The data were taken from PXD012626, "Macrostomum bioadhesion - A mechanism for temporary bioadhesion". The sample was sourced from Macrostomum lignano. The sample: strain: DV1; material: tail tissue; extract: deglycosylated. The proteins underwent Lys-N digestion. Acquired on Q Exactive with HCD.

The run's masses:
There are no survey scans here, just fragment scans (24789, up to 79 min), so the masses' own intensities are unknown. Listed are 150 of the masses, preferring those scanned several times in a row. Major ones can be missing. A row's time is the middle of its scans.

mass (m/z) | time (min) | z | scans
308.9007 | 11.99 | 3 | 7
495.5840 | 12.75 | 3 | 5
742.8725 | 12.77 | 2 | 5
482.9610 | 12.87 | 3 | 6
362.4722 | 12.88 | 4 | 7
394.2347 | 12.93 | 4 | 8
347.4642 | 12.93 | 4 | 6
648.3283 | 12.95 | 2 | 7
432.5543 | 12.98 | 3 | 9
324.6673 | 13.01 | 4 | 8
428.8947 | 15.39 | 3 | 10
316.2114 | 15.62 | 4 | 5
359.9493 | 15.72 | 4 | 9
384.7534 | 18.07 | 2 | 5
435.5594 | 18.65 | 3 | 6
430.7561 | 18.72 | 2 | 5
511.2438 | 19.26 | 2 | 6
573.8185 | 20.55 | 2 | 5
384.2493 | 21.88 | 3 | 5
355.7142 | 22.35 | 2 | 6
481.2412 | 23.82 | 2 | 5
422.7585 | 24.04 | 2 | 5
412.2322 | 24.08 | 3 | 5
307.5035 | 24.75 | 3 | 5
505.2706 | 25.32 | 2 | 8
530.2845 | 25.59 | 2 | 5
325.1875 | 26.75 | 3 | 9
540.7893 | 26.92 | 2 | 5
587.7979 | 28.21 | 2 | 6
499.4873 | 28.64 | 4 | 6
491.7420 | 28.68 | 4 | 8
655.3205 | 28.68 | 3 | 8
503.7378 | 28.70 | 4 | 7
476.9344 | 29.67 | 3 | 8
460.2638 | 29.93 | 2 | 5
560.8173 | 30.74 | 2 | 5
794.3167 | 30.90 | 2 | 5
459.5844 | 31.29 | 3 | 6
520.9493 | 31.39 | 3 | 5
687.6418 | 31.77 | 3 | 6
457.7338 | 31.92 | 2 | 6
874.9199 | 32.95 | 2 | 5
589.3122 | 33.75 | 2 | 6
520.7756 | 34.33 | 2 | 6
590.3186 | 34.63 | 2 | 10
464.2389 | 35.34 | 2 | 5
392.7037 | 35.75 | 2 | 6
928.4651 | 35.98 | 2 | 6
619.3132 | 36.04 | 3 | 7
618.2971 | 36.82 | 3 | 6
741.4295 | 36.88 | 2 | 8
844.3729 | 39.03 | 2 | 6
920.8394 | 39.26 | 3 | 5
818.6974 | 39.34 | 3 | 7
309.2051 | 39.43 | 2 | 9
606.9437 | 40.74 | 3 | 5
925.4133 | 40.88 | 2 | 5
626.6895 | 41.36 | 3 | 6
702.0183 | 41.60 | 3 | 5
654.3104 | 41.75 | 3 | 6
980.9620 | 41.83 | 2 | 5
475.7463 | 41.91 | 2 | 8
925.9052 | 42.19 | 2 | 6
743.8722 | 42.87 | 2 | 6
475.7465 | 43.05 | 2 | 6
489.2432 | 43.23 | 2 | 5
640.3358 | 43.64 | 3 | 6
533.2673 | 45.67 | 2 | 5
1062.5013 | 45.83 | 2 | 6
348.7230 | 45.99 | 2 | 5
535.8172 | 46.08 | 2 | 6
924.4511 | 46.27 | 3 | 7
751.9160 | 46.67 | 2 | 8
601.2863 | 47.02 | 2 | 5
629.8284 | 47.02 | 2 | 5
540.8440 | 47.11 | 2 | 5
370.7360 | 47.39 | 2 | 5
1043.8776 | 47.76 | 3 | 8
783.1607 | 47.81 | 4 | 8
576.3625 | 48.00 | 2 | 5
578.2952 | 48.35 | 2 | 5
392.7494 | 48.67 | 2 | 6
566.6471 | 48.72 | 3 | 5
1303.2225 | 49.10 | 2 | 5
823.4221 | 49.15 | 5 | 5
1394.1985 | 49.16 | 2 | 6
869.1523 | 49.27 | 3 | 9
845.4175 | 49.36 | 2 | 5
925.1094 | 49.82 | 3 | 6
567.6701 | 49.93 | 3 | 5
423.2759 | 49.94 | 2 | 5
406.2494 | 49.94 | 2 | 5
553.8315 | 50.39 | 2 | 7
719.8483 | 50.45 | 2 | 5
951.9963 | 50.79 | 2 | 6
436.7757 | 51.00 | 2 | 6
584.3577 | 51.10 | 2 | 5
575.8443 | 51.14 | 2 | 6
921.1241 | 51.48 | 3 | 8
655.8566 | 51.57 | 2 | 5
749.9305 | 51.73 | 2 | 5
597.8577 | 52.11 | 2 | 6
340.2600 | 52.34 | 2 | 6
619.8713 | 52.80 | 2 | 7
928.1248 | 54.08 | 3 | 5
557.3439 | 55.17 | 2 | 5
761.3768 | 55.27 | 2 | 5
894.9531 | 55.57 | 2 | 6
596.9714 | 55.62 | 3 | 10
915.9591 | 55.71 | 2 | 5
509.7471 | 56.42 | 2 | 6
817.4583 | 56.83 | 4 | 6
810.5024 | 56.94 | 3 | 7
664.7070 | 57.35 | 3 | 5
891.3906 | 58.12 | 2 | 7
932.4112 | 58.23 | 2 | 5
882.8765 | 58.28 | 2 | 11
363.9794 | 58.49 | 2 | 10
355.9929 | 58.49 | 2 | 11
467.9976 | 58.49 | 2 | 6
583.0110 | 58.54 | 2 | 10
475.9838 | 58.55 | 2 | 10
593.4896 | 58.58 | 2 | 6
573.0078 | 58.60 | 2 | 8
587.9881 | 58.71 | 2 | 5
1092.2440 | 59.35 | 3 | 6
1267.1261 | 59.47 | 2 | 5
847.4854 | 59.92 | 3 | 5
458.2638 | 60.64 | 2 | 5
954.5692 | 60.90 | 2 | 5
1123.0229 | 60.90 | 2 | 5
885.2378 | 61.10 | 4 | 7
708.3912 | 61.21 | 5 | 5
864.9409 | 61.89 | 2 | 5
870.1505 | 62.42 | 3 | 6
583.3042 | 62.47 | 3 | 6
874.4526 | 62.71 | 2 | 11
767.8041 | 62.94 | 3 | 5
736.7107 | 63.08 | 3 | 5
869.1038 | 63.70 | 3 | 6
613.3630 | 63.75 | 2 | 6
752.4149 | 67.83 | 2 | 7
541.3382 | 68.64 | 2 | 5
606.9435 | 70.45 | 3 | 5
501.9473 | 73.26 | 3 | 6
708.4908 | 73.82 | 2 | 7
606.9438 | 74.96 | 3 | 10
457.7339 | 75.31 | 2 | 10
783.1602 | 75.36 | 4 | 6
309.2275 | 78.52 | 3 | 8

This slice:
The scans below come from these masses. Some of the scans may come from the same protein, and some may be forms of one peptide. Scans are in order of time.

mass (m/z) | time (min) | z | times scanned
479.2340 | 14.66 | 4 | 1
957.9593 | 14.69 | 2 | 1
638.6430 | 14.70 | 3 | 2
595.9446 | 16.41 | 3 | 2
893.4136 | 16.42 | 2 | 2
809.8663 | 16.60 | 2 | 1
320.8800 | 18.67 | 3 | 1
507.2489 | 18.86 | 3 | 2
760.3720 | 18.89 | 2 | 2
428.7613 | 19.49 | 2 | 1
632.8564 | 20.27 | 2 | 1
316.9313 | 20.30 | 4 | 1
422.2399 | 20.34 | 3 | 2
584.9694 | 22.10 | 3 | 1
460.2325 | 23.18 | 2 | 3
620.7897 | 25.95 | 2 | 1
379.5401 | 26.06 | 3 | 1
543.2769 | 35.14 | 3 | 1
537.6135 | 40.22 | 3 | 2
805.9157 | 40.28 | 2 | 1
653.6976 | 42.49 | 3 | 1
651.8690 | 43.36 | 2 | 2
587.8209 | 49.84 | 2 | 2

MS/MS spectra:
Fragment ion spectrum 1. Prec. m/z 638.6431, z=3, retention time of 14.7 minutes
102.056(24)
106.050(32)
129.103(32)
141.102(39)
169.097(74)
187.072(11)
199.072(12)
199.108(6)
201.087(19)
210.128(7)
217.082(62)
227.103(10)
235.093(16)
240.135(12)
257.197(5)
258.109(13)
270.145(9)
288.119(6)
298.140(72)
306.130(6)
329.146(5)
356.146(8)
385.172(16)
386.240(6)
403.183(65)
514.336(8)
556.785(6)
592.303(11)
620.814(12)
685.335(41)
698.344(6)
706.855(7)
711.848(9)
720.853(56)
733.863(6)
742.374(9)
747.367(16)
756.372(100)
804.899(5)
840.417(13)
Top candidate: KKEKPEEGGEAGEAAPAES
ID confidence: 99%
Not ruled out: -
Source protein: Troponin I (A0A1I8G0Y2)
Labelled peaks: 102.056 (E immonium), 106.050 (y1), 129.103 (b2(2+)), 141.102 (internal AP-CO), 169.097 (internal AP), 187.072 (internal EG), 199.108 (internal PE-CO), 201.087 (internal EA), 217.082 (y2-H2O), 227.103 (internal PE), 235.093 (y2), 240.135 (internal AAP), 257.197 (b2), 258.109 (internal GEA), 288.119 (y3-H2O), 298.140 (internal PAE), 306.130 (y3), 329.146 (internal AGEA), 356.146 (internal PEE), 385.172 (y4-H2O), 386.240 (b3), 403.183 (y4), 514.336 (b4), 556.785 (b10(2+)), 592.303 (b11(2+)), 620.814 (b12(2+)), 685.335 (b13(2+)), 711.848 (b14-H2O(2+)), 720.853 (b14(2+)), 747.367 (b15-H2O(2+)), 756.372 (b15(2+)), 804.899 (b16(2+)), 840.417 (b17(2+))

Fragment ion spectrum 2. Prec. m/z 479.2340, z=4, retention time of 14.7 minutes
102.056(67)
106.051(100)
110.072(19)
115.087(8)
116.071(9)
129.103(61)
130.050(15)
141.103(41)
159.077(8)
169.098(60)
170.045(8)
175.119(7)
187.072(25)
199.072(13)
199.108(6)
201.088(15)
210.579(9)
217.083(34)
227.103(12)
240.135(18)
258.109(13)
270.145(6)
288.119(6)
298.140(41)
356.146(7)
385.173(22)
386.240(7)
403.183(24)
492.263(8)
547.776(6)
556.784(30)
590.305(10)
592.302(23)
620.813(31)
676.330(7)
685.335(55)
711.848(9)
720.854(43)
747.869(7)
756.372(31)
The same neutral mass as scan 1, at another charge and at about the same time. Shared peaks include that scan's b10(2+), b11(2+), b12(2+), b13(2+), b14(2+), b15(2+), y1 and y4.
Top candidate: KKEKPEEGGEAGEAAPAES
ID confidence: 99%
Not ruled out: -
Source protein: Troponin I (A0A1I8G0Y2)
Labelled peaks: 102.056 (E immonium), 106.051 (y1), 129.103 (b2(2+)), 141.103 (internal AP-CO), 159.077 (internal EG-CO), 169.098 (internal AP), 187.072 (internal EG), 199.108 (internal PE-CO), 201.088 (internal EA), 217.083 (y2-H2O), 227.103 (internal PE), 240.135 (internal AAP), 258.109 (internal GEA), 288.119 (y3-H2O), 298.140 (internal PAE), 356.146 (internal PEE), 385.173 (y4-H2O), 386.240 (b3), 403.183 (y4), 492.263 (b9(2+)), 547.776 (b10-H2O(2+)), 556.784 (b10(2+)), 592.302 (b11(2+)), 620.813 (b12(2+)), 676.330 (b13-H2O(2+)), 685.335 (b13(2+)), 711.848 (b14-H2O(2+)), 720.854 (b14(2+)), 756.372 (b15(2+))

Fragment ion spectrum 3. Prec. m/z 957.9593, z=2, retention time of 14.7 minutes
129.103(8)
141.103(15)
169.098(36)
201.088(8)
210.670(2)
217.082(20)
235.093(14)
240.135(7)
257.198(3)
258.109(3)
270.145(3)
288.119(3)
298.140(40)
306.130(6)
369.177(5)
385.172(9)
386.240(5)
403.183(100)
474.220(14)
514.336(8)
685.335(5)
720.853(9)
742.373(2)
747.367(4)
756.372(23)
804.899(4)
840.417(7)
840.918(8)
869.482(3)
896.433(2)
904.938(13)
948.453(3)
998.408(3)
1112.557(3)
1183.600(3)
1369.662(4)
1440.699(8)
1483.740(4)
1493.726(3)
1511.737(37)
Top candidate: KKEKPEEGGEAGEAAPAES as its M+1 isotope
ID confidence: 99%
Not ruled out: -
Source protein: Troponin I (A0A1I8G0Y2)
Labelled peaks: 141.103 (internal AP-CO), 169.098 (internal AP), 201.088 (internal EA), 217.082 (y2-H2O), 235.093 (y2), 240.135 (internal AAP), 257.198 (b2), 258.109 (internal GEA), 288.119 (y3-H2O), 298.140 (internal PAE), 306.130 (y3), 369.177 (internal EAAP), 385.172 (y4-H2O), 386.240 (b3), 403.183 (y4), 474.220 (y5), 514.336 (b4), 685.335 (b13(2+)), 720.853 (b14(2+)), 747.367 (b15-H2O(2+)), 756.372 (b15(2+)), 804.899 (b16(2+)), 840.417 (b17(2+)), 840.918 (b17(2+) isotope), 869.482 (b7), 896.433 (b18-NH3(2+)), 904.938 (b18(2+)), 948.453 (prec-H2O(2+)), 1112.557 (b10), 1183.600 (b11), 1369.662 (b13), 1440.699 (b14), 1483.740 (a15), 1493.726 (b15-H2O), 1511.737 (b15)

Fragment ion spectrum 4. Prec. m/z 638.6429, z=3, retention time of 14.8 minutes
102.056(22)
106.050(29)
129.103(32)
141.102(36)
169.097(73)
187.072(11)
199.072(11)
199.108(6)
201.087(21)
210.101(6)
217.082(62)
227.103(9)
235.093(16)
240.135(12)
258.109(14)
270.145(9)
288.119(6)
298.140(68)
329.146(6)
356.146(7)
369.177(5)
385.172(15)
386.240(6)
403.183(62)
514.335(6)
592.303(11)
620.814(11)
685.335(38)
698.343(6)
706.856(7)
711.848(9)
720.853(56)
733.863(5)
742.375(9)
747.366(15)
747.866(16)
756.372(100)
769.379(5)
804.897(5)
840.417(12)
The same neutral mass as scan 2, in a different charge state and at about the same time. Shared peaks include scan 2's b3, b11(2+), b12(2+), b13(2+), b14(2+), b15(2+), y1 and y4.
Top candidate: KKEKPEEGGEAGEAAPAES
ID confidence: 99%
Not ruled out: -
Source protein: Troponin I (A0A1I8G0Y2)
Labelled peaks: 102.056 (E immonium), 106.050 (y1), 129.103 (b2(2+)), 141.102 (internal AP-CO), 169.097 (internal AP), 187.072 (internal EG), 199.108 (internal PE-CO), 201.087 (internal EA), 217.082 (y2-H2O), 227.103 (internal PE), 235.093 (y2), 240.135 (internal AAP), 258.109 (internal GEA), 288.119 (y3-H2O), 298.140 (internal PAE), 329.146 (internal AGEA), 356.146 (internal PEE), 369.177 (internal EAAP), 385.172 (y4-H2O), 386.240 (b3), 403.183 (y4), 514.335 (b4), 592.303 (b11(2+)), 620.814 (b12(2+)), 685.335 (b13(2+)), 711.848 (b14-H2O(2+)), 720.853 (b14(2+)), 747.366 (b15-H2O(2+)), 747.866 (b15-H2O(2+) isotope), 756.372 (b15(2+)), 804.897 (b16(2+)), 840.417 (b17(2+))

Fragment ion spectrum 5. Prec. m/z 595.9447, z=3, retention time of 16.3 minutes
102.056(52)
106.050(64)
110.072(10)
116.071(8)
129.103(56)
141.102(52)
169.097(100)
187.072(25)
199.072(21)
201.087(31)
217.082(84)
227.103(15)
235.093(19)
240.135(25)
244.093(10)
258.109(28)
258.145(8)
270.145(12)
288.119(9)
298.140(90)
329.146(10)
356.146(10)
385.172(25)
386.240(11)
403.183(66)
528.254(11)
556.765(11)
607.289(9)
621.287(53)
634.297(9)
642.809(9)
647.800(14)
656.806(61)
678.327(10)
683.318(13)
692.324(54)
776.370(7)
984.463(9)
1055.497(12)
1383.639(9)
Against scan 4, this peptide measures about 128.09 Da lighter. Recurring here: that scan's y1, y2 and y4. Shifted by that mass, divided by the ion's charge: that scan's b3 to 258.145 (b2 here), b4 to 386.240 (b3 here), b11(2+) to 528.254 (b10(2+) here), b12(2+) to 556.765 (b11(2+) here), b13(2+) to 621.287 (b12(2+) here).
Top candidate: KEKPEEGGEAGEAAPAES
ID confidence: 99%
Not ruled out: -
Source protein: Troponin I (A0A1I8G0Y2)
Labelled peaks: 102.056 (E immonium), 106.050 (y1), 141.102 (internal AP-CO), 169.097 (internal AP), 187.072 (internal EG), 201.087 (internal EA), 217.082 (y2-H2O), 227.103 (internal PE), 235.093 (y2), 240.135 (b2-H2O), 244.093 (internal EGG), 258.109 (internal GEA), 258.145 (b2), 288.119 (y3-H2O), 298.140 (internal PAE), 329.146 (internal AGEA), 356.146 (internal PEE), 385.172 (y4-H2O), 386.240 (b3), 403.183 (y4), 528.254 (b10(2+)), 556.765 (b11(2+)), 621.287 (b12(2+)), 647.800 (b13-H2O(2+)), 656.806 (b13(2+)), 683.318 (b14-H2O(2+)), 692.324 (b14(2+)), 776.370 (b16(2+)), 984.463 (b9), 1055.497 (b10), 1383.639 (b14)

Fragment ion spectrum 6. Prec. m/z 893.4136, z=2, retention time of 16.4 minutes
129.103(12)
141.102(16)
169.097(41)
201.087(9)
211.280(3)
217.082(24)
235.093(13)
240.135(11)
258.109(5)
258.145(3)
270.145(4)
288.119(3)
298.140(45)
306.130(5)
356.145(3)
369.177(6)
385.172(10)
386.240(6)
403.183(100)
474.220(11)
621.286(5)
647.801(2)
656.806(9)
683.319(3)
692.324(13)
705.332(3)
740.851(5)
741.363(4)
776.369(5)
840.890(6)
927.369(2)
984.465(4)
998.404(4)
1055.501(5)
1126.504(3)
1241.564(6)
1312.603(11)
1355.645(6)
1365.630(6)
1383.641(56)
Same neutral mass as scan 5, in a different charge state and at about the same time. The peaks in common include that scan's b10, b12(2+), b13(2+), b14, b14(2+), b16(2+), y2 and y4.
Top candidate: KEKPEEGGEAGEAAPAES
ID confidence: 99%
Not ruled out: -
Source protein: Troponin I (A0A1I8G0Y2)
Labelled peaks: 141.102 (internal AP-CO), 169.097 (internal AP), 201.087 (internal EA), 217.082 (y2-H2O), 235.093 (y2), 240.135 (b2-H2O), 258.109 (internal GEA), 258.145 (b2), 288.119 (y3-H2O), 298.140 (internal PAE), 306.130 (y3), 356.145 (internal PEE), 369.177 (internal EAAP), 385.172 (y4-H2O), 386.240 (b3), 403.183 (y4), 474.220 (y5), 621.286 (b12(2+)), 647.801 (b13-H2O(2+)), 656.806 (b13(2+)), 683.319 (b14-H2O(2+)), 692.324 (b14(2+)), 740.851 (b15(2+)), 776.369 (b16(2+)), 840.890 (b17(2+)), 984.465 (b9), 1055.501 (b10), 1241.564 (b12), 1312.603 (b13), 1355.645 (a14), 1365.630 (b14-H2O), 1383.641 (b14)

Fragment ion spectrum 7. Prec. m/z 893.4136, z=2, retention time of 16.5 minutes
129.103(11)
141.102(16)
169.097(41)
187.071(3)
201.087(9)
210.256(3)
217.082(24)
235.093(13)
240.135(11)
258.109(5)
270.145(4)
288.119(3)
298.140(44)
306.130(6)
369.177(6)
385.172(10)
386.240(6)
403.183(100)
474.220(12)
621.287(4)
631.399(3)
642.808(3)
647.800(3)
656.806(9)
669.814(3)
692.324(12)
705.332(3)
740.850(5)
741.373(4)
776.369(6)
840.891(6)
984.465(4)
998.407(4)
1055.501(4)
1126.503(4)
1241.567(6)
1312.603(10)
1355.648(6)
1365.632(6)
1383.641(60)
Same precursor as scan 6 and at about the same time. Shared peaks include scan 6's b14(2+), b15(2+), b16(2+), b17(2+), y2, y3, y4 and y5.
Top candidate: KEKPEEGGEAGEAAPAES
ID confidence: 99%
Not ruled out: -
Source protein: Troponin I (A0A1I8G0Y2)
Labelled peaks: 141.102 (internal AP-CO), 169.097 (internal AP), 187.071 (internal EG), 201.087 (internal EA), 217.082 (y2-H2O), 235.093 (y2), 240.135 (b2-H2O), 258.109 (internal GEA), 288.119 (y3-H2O), 298.140 (internal PAE), 306.130 (y3), 369.177 (internal EAAP), 385.172 (y4-H2O), 386.240 (b3), 403.183 (y4), 474.220 (y5), 621.287 (b12(2+)), 647.800 (b13-H2O(2+)), 656.806 (b13(2+)), 692.324 (b14(2+)), 740.850 (b15(2+)), 741.373 (b6), 776.369 (b16(2+)), 840.891 (b17(2+)), 984.465 (b9), 1055.501 (b10), 1241.567 (b12), 1312.603 (b13), 1355.648 (a14), 1365.632 (b14-H2O), 1383.641 (b14)

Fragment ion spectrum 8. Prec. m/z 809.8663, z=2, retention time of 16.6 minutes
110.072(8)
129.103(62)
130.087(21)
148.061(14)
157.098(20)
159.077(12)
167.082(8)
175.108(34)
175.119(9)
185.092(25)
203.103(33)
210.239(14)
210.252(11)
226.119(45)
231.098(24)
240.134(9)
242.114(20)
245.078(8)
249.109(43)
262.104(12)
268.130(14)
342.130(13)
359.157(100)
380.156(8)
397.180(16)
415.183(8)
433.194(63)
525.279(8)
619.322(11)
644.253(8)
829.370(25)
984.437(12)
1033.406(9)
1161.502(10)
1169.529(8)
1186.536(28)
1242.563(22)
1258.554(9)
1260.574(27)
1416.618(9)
Top candidate: KGGSDENDTEKVPQD
ID confidence: 90%
Not ruled out: -
Source protein: Glutaredoxin domain-containing protein (BOX15_Mlig002305g3, A0A267ECA8)
Labelled peaks: 226.119 (b3-NH3), 245.078 (y2-NH3), 262.104 (y2), 342.130 (y3-NH3), 359.157 (y3), 1033.406 (b10), 1161.502 (b11), 1242.563 (b12-H2O), 1260.574 (b12)

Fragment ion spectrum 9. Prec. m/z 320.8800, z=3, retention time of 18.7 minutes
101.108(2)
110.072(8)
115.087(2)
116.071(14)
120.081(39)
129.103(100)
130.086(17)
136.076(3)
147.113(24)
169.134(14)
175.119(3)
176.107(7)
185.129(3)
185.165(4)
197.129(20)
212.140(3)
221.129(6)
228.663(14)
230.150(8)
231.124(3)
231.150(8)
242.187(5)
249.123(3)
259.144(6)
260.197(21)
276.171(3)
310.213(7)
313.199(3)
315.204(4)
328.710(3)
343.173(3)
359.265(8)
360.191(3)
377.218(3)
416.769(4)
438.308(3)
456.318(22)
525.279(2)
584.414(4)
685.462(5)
Top candidate: KFTKPVLK
ID confidence: 99%
Not ruled out: -
Source protein: Troponin I (A0A1I8G0Y2)
Labelled peaks: 101.108 (a1), 120.081 (F immonium), 129.103 (y1-H2O), 130.086 (y1-NH3), 147.113 (y1), 169.134 (internal PV-CO), 197.129 (internal PV), 212.140 (internal TK-H2O), 221.129 (internal FT-CO), 228.663 (y4(2+)), 230.150 (internal TK), 242.187 (y2-H2O), 249.123 (internal FT), 259.144 (b2-NH3), 260.197 (y2), 276.171 (b2), 310.213 (internal PVL), 315.204 (prec-NH3(3+)), 359.265 (y3), 360.191 (b3-NH3), 377.218 (b3), 416.769 (y7(2+)), 438.308 (y4-H2O), 456.318 (y4), 584.414 (y5), 685.462 (y6)

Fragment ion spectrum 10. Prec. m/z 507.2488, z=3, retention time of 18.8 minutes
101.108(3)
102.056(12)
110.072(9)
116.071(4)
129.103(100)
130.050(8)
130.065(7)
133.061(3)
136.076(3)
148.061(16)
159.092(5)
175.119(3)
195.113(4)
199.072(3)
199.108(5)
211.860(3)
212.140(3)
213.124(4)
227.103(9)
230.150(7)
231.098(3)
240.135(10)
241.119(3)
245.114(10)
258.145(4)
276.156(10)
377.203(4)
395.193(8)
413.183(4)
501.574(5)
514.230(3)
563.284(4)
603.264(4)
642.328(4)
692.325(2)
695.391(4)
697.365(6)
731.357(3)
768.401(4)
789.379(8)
Top candidate: KEESEKPEWTKE
ID confidence: 99%
Not ruled out: -
Source protein: Troponin I (A0A1I8G0Y2)
Labelled peaks: 101.108 (a1), 102.056 (E immonium), 130.050 (y1-H2O), 148.061 (y1), 159.092 (W immonium), 230.150 (a2), 240.135 (b2-H2O), 241.119 (b2-NH3), 258.145 (b2), 276.156 (y2), 377.203 (y3), 395.193 (y6(2+)), 413.183 (internal PEW), 501.574 (prec-NH3(3+)), 514.230 (internal PEWT), 563.284 (y4), 603.264 (b5), 642.328 (internal PEWTK), 692.325 (y5), 731.357 (b6), 789.379 (y6)

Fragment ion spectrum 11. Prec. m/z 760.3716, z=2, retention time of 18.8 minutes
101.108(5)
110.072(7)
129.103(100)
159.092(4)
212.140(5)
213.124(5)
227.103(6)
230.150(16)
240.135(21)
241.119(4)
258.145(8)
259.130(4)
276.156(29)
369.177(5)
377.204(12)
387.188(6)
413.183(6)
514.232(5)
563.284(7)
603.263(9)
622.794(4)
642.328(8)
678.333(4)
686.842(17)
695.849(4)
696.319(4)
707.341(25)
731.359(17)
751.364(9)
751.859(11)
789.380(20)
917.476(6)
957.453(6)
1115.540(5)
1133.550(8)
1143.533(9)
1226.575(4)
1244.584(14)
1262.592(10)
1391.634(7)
The same neutral mass as scan 10, in a different charge state and at about the same time. The peaks in common include that scan's b2, b5, b6, y2, y3, y4 and y6.
Top candidate: KEESEKPEWTKE
ID confidence: 99%
Not ruled out: -
Source protein: Troponin I (A0A1I8G0Y2)
Labelled peaks: 101.108 (a1), 159.092 (W immonium), 227.103 (internal PE), 230.150 (a2), 240.135 (b2-H2O), 241.119 (b2-NH3), 258.145 (b2), 259.130 (y2-NH3), 276.156 (y2), 369.177 (b3-H2O), 377.204 (y3), 387.188 (b3), 413.183 (internal PEW), 514.232 (internal PEWT), 563.284 (y4), 603.263 (b5), 622.794 (b10(2+)), 642.328 (internal PEWTK), 678.333 (b11-NH3(2+)), 686.842 (b11(2+)), 696.319 (y11(2+)), 731.359 (b6), 751.364 (prec-H2O(2+)), 751.859 (prec-NH3(2+)), 789.380 (y6), 917.476 (y7), 957.453 (b8), 1115.540 (y9-H2O), 1133.550 (y9), 1143.533 (b9), 1226.575 (b10-H2O), 1244.584 (b10), 1262.592 (y10), 1391.634 (y11)

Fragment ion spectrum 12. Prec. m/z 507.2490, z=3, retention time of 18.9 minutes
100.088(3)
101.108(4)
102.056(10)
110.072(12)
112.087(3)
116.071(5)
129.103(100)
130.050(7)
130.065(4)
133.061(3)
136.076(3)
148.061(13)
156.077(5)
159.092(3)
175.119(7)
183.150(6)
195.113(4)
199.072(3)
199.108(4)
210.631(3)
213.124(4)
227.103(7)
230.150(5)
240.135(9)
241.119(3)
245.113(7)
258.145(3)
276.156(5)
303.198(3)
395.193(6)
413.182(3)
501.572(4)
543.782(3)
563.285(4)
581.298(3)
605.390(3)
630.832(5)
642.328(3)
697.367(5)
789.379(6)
The same precursor as scan 10 and at about the same time. Recurring here: scan 10's b2, y1, y2, y4, y6 and y6(2+).
Top candidate: KEESEKPEWTKE
ID confidence: 90%
Not ruled out: -
Source protein: Troponin I (A0A1I8G0Y2)
Labelled peaks: 101.108 (a1), 102.056 (E immonium), 130.050 (y1-H2O), 148.061 (y1), 159.092 (W immonium), 230.150 (a2), 240.135 (b2-H2O), 241.119 (b2-NH3), 258.145 (b2), 276.156 (y2), 395.193 (y6(2+)), 413.182 (internal PEW), 501.572 (prec-NH3(3+)), 563.285 (y4), 642.328 (internal PEWTK), 789.379 (y6)

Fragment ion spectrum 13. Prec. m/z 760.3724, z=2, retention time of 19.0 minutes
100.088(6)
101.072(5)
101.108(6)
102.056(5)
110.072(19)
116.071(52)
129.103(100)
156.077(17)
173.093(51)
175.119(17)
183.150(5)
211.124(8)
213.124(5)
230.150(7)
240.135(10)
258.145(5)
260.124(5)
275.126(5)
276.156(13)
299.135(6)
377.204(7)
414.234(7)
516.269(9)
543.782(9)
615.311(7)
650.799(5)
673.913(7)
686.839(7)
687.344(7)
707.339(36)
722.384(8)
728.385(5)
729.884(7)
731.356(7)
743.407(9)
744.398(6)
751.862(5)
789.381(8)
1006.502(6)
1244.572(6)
The same precursor as scan 11 and at about the same time. Shared peaks include scan 11's b2, b6, b10, b11(2+), y2, y3 and y6.
Top candidate: KEESEKPEWTKE
ID confidence: 90%
Not ruled out: -
Source protein: Troponin I (A0A1I8G0Y2)
Labelled peaks: 101.108 (a1), 102.056 (E immonium), 230.150 (a2), 240.135 (b2-H2O), 258.145 (b2), 276.156 (y2), 377.204 (y3), 686.839 (b11(2+)), 687.344 (b11(2+) isotope), 731.356 (b6), 751.862 (prec-NH3(2+)), 789.381 (y6), 1244.572 (b10)

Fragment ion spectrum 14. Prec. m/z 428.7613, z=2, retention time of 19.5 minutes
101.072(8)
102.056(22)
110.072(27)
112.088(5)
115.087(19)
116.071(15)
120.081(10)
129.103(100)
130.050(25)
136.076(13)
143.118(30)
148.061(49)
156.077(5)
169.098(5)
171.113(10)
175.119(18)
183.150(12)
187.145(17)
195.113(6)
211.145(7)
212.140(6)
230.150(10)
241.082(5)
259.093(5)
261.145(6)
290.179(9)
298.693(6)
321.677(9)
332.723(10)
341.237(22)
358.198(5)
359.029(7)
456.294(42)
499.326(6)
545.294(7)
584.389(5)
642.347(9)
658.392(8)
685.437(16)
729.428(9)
Top candidate: KKIEPLE
ID confidence: 99%
Not ruled out: -
Source protein: Glutaredoxin domain-containing protein (BOX15_Mlig002305g3, A0A267ECA8)
Labelled peaks: 102.056 (E immonium), 130.050 (y1-H2O), 148.061 (y1), 261.145 (y2), 290.179 (b5-NH3(2+)), 298.693 (b5(2+)), 358.198 (y3), 499.326 (b4)

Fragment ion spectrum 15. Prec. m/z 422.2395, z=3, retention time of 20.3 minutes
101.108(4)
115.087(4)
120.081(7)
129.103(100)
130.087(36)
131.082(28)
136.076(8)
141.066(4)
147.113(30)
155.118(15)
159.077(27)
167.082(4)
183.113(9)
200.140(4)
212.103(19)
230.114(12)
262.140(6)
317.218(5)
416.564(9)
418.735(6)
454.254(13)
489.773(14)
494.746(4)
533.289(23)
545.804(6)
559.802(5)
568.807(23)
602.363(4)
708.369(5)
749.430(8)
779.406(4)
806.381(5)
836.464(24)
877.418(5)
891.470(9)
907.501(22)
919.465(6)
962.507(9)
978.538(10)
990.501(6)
Top candidate: KASAASFREGLK
ID confidence: 99%
Not ruled out: -
Source protein: Troponin I (A0A1I8G0Y2)
Labelled peaks: 101.108 (a1), 120.081 (F immonium), 129.103 (y1-H2O), 130.087 (y1-NH3), 131.082 (internal AS-CO), 141.066 (internal AS-H2O), 147.113 (y1), 159.077 (internal AS), 183.113 (b2-NH3), 200.140 (b2), 212.103 (internal ASA-H2O), 230.114 (internal ASA), 317.218 (y3), 416.564 (prec-NH3(3+)), 418.735 (y7(2+)), 454.254 (y8(2+)), 489.773 (y9(2+)), 494.746 (b10-NH3(2+)), 533.289 (y10(2+)), 559.802 (b11(2+)), 568.807 (y11(2+)), 602.363 (y5), 749.430 (y6), 836.464 (y7), 907.501 (y8), 978.538 (y9)

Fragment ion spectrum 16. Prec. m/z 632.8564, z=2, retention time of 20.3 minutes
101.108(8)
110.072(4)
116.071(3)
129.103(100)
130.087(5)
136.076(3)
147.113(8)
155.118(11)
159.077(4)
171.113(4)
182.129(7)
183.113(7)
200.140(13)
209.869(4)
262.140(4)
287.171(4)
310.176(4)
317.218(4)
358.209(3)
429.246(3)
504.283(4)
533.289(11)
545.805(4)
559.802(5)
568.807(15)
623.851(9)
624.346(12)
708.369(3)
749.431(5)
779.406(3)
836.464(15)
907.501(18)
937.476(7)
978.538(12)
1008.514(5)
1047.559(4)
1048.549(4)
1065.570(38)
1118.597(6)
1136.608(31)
The same neutral mass as scan 15, at another charge and at about the same time. Recurring here: that scan's y1, y3, y6, y7, y8, y9, y10(2+) and y11(2+).
Top candidate: KASAASFREGLK
ID confidence: 99%
Not ruled out: -
Source protein: Troponin I (A0A1I8G0Y2)
Labelled peaks: 101.108 (a1), 129.103 (y1-H2O), 130.087 (y1-NH3), 147.113 (y1), 159.077 (internal AS), 171.113 (internal GL), 182.129 (b2-H2O), 183.113 (b2-NH3), 200.140 (b2), 287.171 (b3), 317.218 (y3), 358.209 (b4), 429.246 (b5), 533.289 (y10(2+)), 559.802 (b11(2+)), 568.807 (y11(2+)), 623.851 (prec-H2O(2+)), 624.346 (prec-NH3(2+)), 749.431 (y6), 836.464 (y7), 907.501 (y8), 978.538 (y9), 1047.559 (y10-H2O), 1048.549 (y10-NH3), 1065.570 (y10), 1118.597 (b11), 1136.608 (y11)

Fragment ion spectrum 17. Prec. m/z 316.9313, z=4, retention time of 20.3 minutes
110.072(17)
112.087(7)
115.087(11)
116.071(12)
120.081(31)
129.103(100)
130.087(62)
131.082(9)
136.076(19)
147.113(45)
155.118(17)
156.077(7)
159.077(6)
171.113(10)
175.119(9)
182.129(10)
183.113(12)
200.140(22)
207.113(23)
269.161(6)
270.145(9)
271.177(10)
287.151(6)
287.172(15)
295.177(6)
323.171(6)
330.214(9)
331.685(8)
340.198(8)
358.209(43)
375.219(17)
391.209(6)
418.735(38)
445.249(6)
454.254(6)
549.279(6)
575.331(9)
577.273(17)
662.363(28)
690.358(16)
Same neutral mass as scan 15, at another charge and at about the same time. Recurring here: scan 15's b2, y1, y7(2+) and y8(2+).
Top candidate: KASAASFREGLK
ID confidence: 99%
Not ruled out: -
Source protein: Troponin I (A0A1I8G0Y2)
Labelled peaks: 112.087 (R-NH3 immonium), 120.081 (F immonium), 129.103 (y1-H2O), 130.087 (y1-NH3), 131.082 (internal AS-CO), 147.113 (y1), 159.077 (internal AS), 171.113 (internal GL), 182.129 (b2-H2O), 183.113 (b2-NH3), 200.140 (b2), 269.161 (b3-H2O), 270.145 (b3-NH3), 287.172 (b3), 323.171 (b7-H2O(2+)), 330.214 (a4), 340.198 (b4-H2O), 358.209 (b4), 375.219 (y6(2+)), 391.209 (internal SFR), 418.735 (y7(2+)), 445.249 (y8-H2O(2+)), 454.254 (y8(2+))

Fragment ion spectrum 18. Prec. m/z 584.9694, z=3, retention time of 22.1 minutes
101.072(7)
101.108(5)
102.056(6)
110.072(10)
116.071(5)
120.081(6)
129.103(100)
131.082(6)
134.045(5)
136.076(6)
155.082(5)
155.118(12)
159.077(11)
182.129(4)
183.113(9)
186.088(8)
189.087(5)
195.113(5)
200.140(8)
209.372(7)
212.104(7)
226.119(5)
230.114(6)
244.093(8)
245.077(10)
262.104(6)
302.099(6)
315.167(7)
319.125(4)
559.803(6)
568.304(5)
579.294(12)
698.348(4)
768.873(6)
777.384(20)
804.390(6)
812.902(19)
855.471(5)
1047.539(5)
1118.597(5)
Compared with scan 16, this peptide measures about 488.19 Da heavier. Shared peaks include scan 16's b2, b11 and b11(2+). Moved by the same mass, divided by the ion's charge: that scan's y10(2+) to 777.384 (y15(2+) here), y11(2+) to 812.902 (y16(2+) here).
Top candidate: KASAASFREGLKSTGQD
ID confidence: 90%
Not ruled out: -
Source protein: Troponin I (A0A1I8G0Y2)
Labelled peaks: 101.072 (Q immonium), 101.108 (a1), 102.056 (E immonium), 120.081 (F immonium), 134.045 (y1), 182.129 (b2-H2O), 183.113 (b2-NH3), 200.140 (b2), 212.104 (internal ASA-H2O), 230.114 (internal ASA), 244.093 (y2-H2O), 245.077 (y2-NH3), 262.104 (y2), 302.099 (y3-NH3), 319.125 (y3), 559.803 (b11(2+)), 579.294 (prec-NH3(3+)), 698.348 (y13(2+)), 768.873 (y15-NH3(2+)), 777.384 (y15(2+)), 804.390 (y16-NH3(2+)), 812.902 (y16(2+)), 1118.597 (b11)

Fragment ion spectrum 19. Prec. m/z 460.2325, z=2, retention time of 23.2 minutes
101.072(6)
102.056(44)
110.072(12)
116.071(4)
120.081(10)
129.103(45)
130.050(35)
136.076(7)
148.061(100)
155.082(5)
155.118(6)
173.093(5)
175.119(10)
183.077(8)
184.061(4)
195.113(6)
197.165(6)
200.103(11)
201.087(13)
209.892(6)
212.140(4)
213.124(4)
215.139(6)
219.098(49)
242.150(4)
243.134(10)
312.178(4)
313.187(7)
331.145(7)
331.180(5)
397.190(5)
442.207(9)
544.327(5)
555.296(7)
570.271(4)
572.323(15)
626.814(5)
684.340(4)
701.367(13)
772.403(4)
Top candidate: KMAQLEAE
ID confidence: 80%
Not ruled out: -
Source protein: Troponin I (A0A1I8G0Y2), if the peptide is right
Labelled peaks: 101.072 (Q immonium), 102.056 (E immonium), 130.050 (y1-H2O), 148.061 (y1), 200.103 (internal AQ), 201.087 (y2-H2O), 215.139 (internal LE-CO), 219.098 (y2), 242.150 (internal QL), 243.134 (internal LE), 313.187 (internal AQL), 331.145 (internal MAQ), 331.180 (b3), 544.327 (a5), 555.296 (b5-NH3), 572.323 (b5), 684.340 (b6-NH3), 701.367 (b6), 772.403 (b7)

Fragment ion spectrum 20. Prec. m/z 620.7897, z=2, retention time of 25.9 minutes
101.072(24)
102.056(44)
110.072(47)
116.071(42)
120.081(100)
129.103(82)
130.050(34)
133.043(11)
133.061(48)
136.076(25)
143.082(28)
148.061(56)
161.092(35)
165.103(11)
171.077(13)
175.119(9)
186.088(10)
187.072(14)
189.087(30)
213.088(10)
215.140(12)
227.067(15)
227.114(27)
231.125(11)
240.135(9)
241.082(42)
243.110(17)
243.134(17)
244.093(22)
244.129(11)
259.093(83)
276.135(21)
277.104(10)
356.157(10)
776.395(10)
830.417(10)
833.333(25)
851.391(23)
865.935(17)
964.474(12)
Top candidate: STGQDKYALEE
ID confidence: 90%
Not ruled out: -
Source protein: Troponin I (A0A1I8G0Y2)
Labelled peaks: 101.072 (Q immonium), 102.056 (E immonium), 130.050 (y1-H2O), 136.076 (Y immonium), 148.061 (y1), 161.092 (a2), 171.077 (b2-H2O), 189.087 (b2), 259.093 (y2-H2O), 277.104 (y2), 356.157 (b4-H2O), 851.391 (b8), 964.474 (b9)

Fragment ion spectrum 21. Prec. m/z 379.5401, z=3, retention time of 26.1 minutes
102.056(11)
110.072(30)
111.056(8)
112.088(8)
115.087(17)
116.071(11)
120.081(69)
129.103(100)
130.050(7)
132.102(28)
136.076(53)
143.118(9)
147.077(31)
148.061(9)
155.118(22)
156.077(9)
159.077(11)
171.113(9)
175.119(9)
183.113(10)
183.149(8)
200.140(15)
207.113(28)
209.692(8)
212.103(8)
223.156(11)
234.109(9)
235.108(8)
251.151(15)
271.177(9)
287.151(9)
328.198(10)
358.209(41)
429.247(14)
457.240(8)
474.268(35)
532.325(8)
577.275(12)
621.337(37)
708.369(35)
Compared with scan 15, the neutral mass is about 128.10 Da lighter. The peaks in common include scan 15's b2. Shifted by that mass: that scan's y5 to 474.268 (y4 here), y6 to 621.337 (y5 here), y7 to 708.369 (y6 here).
Top candidate: KASAASFREGL
ID confidence: 99%
Not ruled out: -
Source protein: Troponin I (A0A1I8G0Y2)
Labelled peaks: 102.056 (E immonium), 112.088 (R-NH3 immonium), 120.081 (F immonium), 132.102 (y1), 171.113 (y2-H2O), 183.113 (b2-NH3), 200.140 (b2), 358.209 (b4), 429.247 (b5), 457.240 (y4-NH3), 474.268 (y4), 621.337 (y5), 708.369 (y6)

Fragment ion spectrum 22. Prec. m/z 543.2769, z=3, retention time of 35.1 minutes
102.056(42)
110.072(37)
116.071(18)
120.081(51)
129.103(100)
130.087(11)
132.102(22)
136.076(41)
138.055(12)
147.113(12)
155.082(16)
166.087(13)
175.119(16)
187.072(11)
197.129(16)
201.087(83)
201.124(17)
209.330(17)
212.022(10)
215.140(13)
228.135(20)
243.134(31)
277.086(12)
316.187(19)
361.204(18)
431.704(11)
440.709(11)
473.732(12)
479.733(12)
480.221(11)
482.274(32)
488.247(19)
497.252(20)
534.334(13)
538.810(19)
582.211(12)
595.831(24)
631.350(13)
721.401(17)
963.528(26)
Top candidate: KIHNLDLEINAM(+15.99)EA as its M+1 isotope
ID confidence: 90%
Not ruled out: -
Source protein: Troponin I (A0A1I8G0Y2)
Labelled peaks: 102.056 (E immonium), 110.072 (H immonium), 201.087 (y2-H2O), 361.204 (b6(2+)), 480.221 (internal HNLD), 538.810 (b9(2+)), 595.831 (b10(2+)), 631.350 (b11(2+)), 721.401 (b6), 963.528 (b8)

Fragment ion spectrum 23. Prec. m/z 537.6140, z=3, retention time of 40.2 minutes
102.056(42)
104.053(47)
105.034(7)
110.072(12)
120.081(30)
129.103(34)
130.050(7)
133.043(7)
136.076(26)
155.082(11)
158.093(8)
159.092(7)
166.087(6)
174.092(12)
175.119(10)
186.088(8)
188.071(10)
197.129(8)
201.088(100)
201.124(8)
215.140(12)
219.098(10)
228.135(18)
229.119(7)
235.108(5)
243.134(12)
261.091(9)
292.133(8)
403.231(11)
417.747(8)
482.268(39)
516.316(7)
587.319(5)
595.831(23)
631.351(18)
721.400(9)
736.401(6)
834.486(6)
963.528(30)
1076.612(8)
Top candidate: KIHNLDLEINAMEA
ID confidence: 99%
Not ruled out: -
Source protein: Troponin I (A0A1I8G0Y2)
Labelled peaks: 102.056 (E immonium), 104.053 (M immonium), 110.072 (H immonium), 158.093 (internal NA-CO), 186.088 (internal NA), 201.088 (y2-H2O), 201.124 (internal LD-CO), 215.140 (internal LE-CO), 219.098 (y2), 228.135 (internal NL), 229.119 (internal LD), 243.134 (internal LE), 261.091 (internal ME), 417.747 (b7(2+)), 482.268 (b8(2+)), 587.319 (b10-NH3(2+)), 595.831 (b10(2+)), 631.351 (b11(2+)), 721.400 (b6), 834.486 (b7), 963.528 (b8), 1076.612 (b9)

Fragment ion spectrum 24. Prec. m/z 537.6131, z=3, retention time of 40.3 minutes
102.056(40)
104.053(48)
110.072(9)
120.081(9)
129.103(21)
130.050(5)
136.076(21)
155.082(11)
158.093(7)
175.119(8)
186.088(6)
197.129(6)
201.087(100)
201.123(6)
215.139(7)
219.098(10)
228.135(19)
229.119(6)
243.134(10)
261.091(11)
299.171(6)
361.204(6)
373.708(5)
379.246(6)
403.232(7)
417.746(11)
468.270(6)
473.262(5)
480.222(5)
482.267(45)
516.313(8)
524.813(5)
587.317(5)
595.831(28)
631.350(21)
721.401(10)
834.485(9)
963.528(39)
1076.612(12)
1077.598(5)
The same precursor as scan 23 and at about the same time. Recurring here: that scan's b7, b7(2+), b8, b8(2+), b9, b10(2+), b11(2+) and y2.
Top candidate: KIHNLDLEINAMEA
ID confidence: 99%
Not ruled out: -
Source protein: Troponin I (A0A1I8G0Y2)
Labelled peaks: 102.056 (E immonium), 104.053 (M immonium), 110.072 (H immonium), 158.093 (internal NA-CO), 186.088 (internal NA), 201.087 (y2-H2O), 201.123 (internal LD-CO), 215.139 (internal LE-CO), 219.098 (y2), 228.135 (internal NL), 229.119 (internal LD), 243.134 (internal LE), 261.091 (internal ME), 299.171 (internal INA), 361.204 (b6(2+)), 379.246 (b3), 417.746 (b7(2+)), 473.262 (b8-H2O(2+)), 480.222 (internal HNLD), 482.267 (b8(2+)), 587.317 (b10-NH3(2+)), 595.831 (b10(2+)), 631.350 (b11(2+)), 721.401 (b6), 834.485 (b7), 963.528 (b8), 1076.612 (b9)

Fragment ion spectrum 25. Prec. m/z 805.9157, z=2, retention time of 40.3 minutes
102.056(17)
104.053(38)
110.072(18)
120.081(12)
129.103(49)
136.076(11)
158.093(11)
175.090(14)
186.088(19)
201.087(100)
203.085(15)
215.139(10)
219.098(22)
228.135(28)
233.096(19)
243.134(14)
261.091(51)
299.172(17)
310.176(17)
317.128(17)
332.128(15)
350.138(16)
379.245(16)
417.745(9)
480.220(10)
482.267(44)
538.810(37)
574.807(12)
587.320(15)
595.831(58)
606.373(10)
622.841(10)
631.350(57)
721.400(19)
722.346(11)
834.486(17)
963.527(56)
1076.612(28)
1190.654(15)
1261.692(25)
Same neutral mass as scan 24, at another charge and at about the same time. Recurring here: scan 24's b7, b7(2+), b8, b8(2+), b9, b10(2+), b11(2+) and y2.
Top candidate: KIHNLDLEINAMEA
ID confidence: 99%
Not ruled out: -
Source protein: Troponin I (A0A1I8G0Y2)
Labelled peaks: 102.056 (E immonium), 104.053 (M immonium), 110.072 (H immonium), 158.093 (internal NA-CO), 175.090 (internal AM-CO), 186.088 (internal NA), 201.087 (y2-H2O), 203.085 (internal AM), 215.139 (internal LE-CO), 219.098 (y2), 228.135 (internal NL), 233.096 (internal ME-CO), 243.134 (internal LE), 261.091 (internal ME), 299.172 (internal INA), 317.128 (internal NAM), 332.128 (y3-H2O), 350.138 (y3), 379.245 (b3), 417.745 (b7(2+)), 480.220 (internal HNLD), 482.267 (b8(2+)), 538.810 (b9(2+)), 587.320 (b10-NH3(2+)), 595.831 (b10(2+)), 606.373 (b5), 622.841 (b11-NH3(2+)), 631.350 (b11(2+)), 721.400 (b6), 834.486 (b7), 963.527 (b8), 1076.612 (b9), 1190.654 (b10), 1261.692 (b11)

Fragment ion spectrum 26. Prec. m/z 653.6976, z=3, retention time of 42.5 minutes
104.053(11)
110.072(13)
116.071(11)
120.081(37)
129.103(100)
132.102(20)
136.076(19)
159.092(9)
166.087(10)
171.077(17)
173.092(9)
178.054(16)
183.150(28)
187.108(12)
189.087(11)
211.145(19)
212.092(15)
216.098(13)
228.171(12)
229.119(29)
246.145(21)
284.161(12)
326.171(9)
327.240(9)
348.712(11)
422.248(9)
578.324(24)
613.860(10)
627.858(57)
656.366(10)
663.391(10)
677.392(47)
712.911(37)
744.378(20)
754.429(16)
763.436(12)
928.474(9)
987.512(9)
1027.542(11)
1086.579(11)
Top candidate: KVVVDDLRTEVVATSTNL
ID confidence: 99%
Not ruled out: -
Source protein: Small ribosomal subunit protein RACK1 (A0A1I8HXC9)
Labelled peaks: 132.102 (y1), 171.077 (internal TS-H2O), 173.092 (internal AT), 189.087 (internal TS), 211.145 (b2-NH3), 216.098 (internal TN), 228.171 (b2), 229.119 (y2-NH3), 246.145 (y2), 327.240 (b3), 578.324 (b10(2+)), 627.858 (b11(2+)), 656.366 (b6), 677.392 (b12(2+)), 712.911 (b13(2+)), 754.429 (b14-H2O(2+)), 763.436 (b14(2+))

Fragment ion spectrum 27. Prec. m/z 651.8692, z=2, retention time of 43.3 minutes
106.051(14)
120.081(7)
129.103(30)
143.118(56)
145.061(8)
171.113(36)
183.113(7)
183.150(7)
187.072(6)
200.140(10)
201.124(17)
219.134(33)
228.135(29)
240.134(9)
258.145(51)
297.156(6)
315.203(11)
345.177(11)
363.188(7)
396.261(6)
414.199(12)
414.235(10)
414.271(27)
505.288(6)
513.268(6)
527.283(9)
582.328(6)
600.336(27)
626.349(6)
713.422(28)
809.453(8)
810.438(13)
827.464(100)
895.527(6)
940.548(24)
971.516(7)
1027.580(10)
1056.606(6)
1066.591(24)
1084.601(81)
Top candidate: KSVVGELNISGLS
ID confidence: 99%
Not ruled out: -
Source protein: Troponin I (A0A1I8G0Y2)
Labelled peaks: 106.051 (y1), 143.118 (internal GL-CO), 145.061 (internal SG), 171.113 (internal GL), 187.072 (internal GE), 200.140 (internal LN-CO), 201.124 (y2-H2O), 219.134 (y2), 228.135 (internal LN), 258.145 (y3-H2O), 315.203 (b3), 345.177 (y4-H2O), 363.188 (y4), 396.261 (b4-H2O), 414.199 (internal GELN), 414.235 (b8(2+)), 414.271 (b4), 505.288 (b10-H2O(2+)), 582.328 (b6-H2O), 600.336 (b6), 713.422 (b7), 809.453 (b8-H2O), 810.438 (b8-NH3), 827.464 (b8), 940.548 (b9), 1027.580 (b10), 1056.606 (a11), 1066.591 (b11-H2O), 1084.601 (b11)

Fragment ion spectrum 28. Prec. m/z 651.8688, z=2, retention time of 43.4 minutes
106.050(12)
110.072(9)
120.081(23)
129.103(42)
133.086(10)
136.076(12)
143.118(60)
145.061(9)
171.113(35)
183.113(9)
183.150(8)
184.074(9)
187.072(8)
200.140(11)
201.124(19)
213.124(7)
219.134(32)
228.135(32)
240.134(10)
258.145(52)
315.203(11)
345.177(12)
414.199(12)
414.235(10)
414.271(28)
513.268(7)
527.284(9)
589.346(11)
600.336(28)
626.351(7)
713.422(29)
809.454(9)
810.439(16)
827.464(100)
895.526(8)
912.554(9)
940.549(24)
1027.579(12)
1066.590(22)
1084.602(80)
The same precursor as scan 27 and at about the same time. The peaks in common include scan 27's b7, b8, b8(2+), b9, b10, b11, y1 and y2.
Top candidate: KSVVGELNISGLS
ID confidence: 99%
Not ruled out: -
Source protein: Troponin I (A0A1I8G0Y2)
Labelled peaks: 106.050 (y1), 143.118 (internal GL-CO), 145.061 (internal SG), 171.113 (internal GL), 187.072 (internal GE), 200.140 (internal LN-CO), 201.124 (y2-H2O), 219.134 (y2), 228.135 (internal LN), 258.145 (y3-H2O), 315.203 (b3), 345.177 (y4-H2O), 414.199 (internal GELN), 414.235 (b8(2+)), 414.271 (b4), 600.336 (b6), 713.422 (b7), 809.454 (b8-H2O), 810.439 (b8-NH3), 827.464 (b8), 912.554 (a9), 940.549 (b9), 1027.579 (b10), 1066.590 (b11-H2O), 1084.602 (b11)

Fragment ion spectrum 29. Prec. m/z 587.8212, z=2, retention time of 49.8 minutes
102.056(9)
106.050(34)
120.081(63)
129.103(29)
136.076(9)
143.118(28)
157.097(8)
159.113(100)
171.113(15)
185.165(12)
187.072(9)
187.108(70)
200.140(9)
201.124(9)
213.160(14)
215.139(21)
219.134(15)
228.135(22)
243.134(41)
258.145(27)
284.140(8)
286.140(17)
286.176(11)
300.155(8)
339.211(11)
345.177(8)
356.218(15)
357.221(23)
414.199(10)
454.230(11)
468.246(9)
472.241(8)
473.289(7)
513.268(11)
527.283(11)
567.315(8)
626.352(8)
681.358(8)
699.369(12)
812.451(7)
Relative to scan 28, the neutral mass is about 128.10 Da lighter. Recurring here: that scan's y1 and y2. Moved by the same mass: that scan's b3 to 187.108 (b2 here), b4 to 286.176 (b3 here), b6 to 472.241 (b5 here), b8 to 699.369 (b7 here), b9 to 812.451 (b8 here).
Top candidate: SVVGELNISGLS
ID confidence: 99%
Not ruled out: -
Source protein: Troponin I (A0A1I8G0Y2)
Labelled peaks: 102.056 (E immonium), 106.050 (y1), 129.103 (internal VG-CO), 143.118 (internal GL-CO), 157.097 (internal VG), 159.113 (a2), 171.113 (internal GL), 187.072 (internal GE), 187.108 (b2), 200.140 (internal LN-CO), 201.124 (y2-H2O), 215.139 (internal EL-CO), 219.134 (y2), 228.135 (internal LN), 243.134 (internal EL), 258.145 (y3-H2O), 286.140 (internal VGE), 286.176 (b3), 300.155 (internal GEL), 345.177 (y4-H2O), 414.199 (internal GELN), 454.230 (b5-H2O), 472.241 (b5), 567.315 (b6-H2O), 681.358 (b7-H2O), 699.369 (b7), 812.451 (b8)

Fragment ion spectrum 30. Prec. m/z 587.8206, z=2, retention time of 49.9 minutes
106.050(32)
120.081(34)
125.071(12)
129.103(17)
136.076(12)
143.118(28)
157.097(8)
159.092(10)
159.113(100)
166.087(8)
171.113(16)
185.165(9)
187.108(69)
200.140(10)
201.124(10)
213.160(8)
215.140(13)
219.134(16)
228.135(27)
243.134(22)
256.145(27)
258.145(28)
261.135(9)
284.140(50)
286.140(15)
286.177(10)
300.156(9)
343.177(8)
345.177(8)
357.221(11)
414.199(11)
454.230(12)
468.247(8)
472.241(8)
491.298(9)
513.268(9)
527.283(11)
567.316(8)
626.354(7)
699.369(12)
The same precursor as scan 29 and at about the same time. Recurring here: scan 29's b2, b3, b5, b7, y1 and y2.
Top candidate: SVVGELNISGLS
ID confidence: 99%
Not ruled out: -
Source protein: Troponin I (A0A1I8G0Y2)
Labelled peaks: 106.050 (y1), 129.103 (internal VG-CO), 143.118 (internal GL-CO), 157.097 (internal VG), 159.113 (a2), 171.113 (internal GL), 187.108 (b2), 200.140 (internal LN-CO), 201.124 (y2-H2O), 215.140 (internal EL-CO), 219.134 (y2), 228.135 (internal LN), 243.134 (internal EL), 258.145 (y3-H2O), 286.140 (internal VGE), 286.177 (b3), 300.156 (internal GEL), 345.177 (y4-H2O), 414.199 (internal GELN), 454.230 (b5-H2O), 472.241 (b5), 567.316 (b6-H2O), 699.369 (b7)

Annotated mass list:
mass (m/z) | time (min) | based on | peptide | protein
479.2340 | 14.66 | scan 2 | KKEKPEEGGEAGEAAPAES | Troponin I (A0A1I8G0Y2)
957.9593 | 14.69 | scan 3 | KKEKPEEGGEAGEAAPAES as its M+1 isotope | Troponin I (A0A1I8G0Y2)
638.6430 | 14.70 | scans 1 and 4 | KKEKPEEGGEAGEAAPAES | Troponin I (A0A1I8G0Y2)
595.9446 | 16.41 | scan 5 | KEKPEEGGEAGEAAPAES | Troponin I (A0A1I8G0Y2)
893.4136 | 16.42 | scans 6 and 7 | KEKPEEGGEAGEAAPAES | Troponin I (A0A1I8G0Y2)
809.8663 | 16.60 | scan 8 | KGGSDENDTEKVPQD | Glutaredoxin domain-containing protein (A0A267ECA8)
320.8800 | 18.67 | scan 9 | KFTKPVLK | Troponin I (A0A1I8G0Y2)
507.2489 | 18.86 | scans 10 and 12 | KEESEKPEWTKE | Troponin I (A0A1I8G0Y2)
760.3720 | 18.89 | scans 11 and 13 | KEESEKPEWTKE | Troponin I (A0A1I8G0Y2)
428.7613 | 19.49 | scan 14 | KKIEPLE | Glutaredoxin domain-containing protein (A0A267ECA8)
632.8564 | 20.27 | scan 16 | KASAASFREGLK | Troponin I (A0A1I8G0Y2)
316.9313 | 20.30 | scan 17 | KASAASFREGLK | Troponin I (A0A1I8G0Y2)
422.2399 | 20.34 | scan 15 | KASAASFREGLK | Troponin I (A0A1I8G0Y2)
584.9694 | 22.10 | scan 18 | KASAASFREGLKSTGQD | Troponin I (A0A1I8G0Y2)
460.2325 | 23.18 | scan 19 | KMAQLEAE (uncertain) | Troponin I (A0A1I8G0Y2), if the peptide is right
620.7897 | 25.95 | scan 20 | STGQDKYALEE | Troponin I (A0A1I8G0Y2)
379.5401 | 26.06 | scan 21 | KASAASFREGL | Troponin I (A0A1I8G0Y2)
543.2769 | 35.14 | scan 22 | KIHNLDLEINAM(+15.99)EA as its M+1 isotope | Troponin I (A0A1I8G0Y2)
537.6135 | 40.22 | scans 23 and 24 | KIHNLDLEINAMEA | Troponin I (A0A1I8G0Y2)
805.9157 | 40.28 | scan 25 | KIHNLDLEINAMEA | Troponin I (A0A1I8G0Y2)
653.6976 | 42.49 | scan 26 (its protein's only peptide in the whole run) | KVVVDDLRTEVVATSTNL | Small ribosomal subunit protein RACK1 (A0A1I8HXC9) (rests on one peptide)
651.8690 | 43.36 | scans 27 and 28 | KSVVGELNISGLS | Troponin I (A0A1I8G0Y2)
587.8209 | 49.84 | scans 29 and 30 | SVVGELNISGLS | Troponin I (A0A1I8G0Y2)

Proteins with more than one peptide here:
- Scans 1, 2, 3, 4, 5, 6, 7, 9, 10, 11, 12, 13, 15, 16, 17, 18, 20, 21, 22, 23, 24, 25, 27, 28, 29 and 30: 11 peptides of Troponin I (A0A1I8G0Y2). These scans cover residues 179-191, 219-232, 240-247, 264-286 and 382-412 of its 412 residues. Scan 19 may belong here too.
- Scans 8 and 14: 2 peptides of Glutaredoxin domain-containing protein (BOX15_Mlig002305g3, A0A267ECA8). These scans cover residues 101-122 of its 122 residues.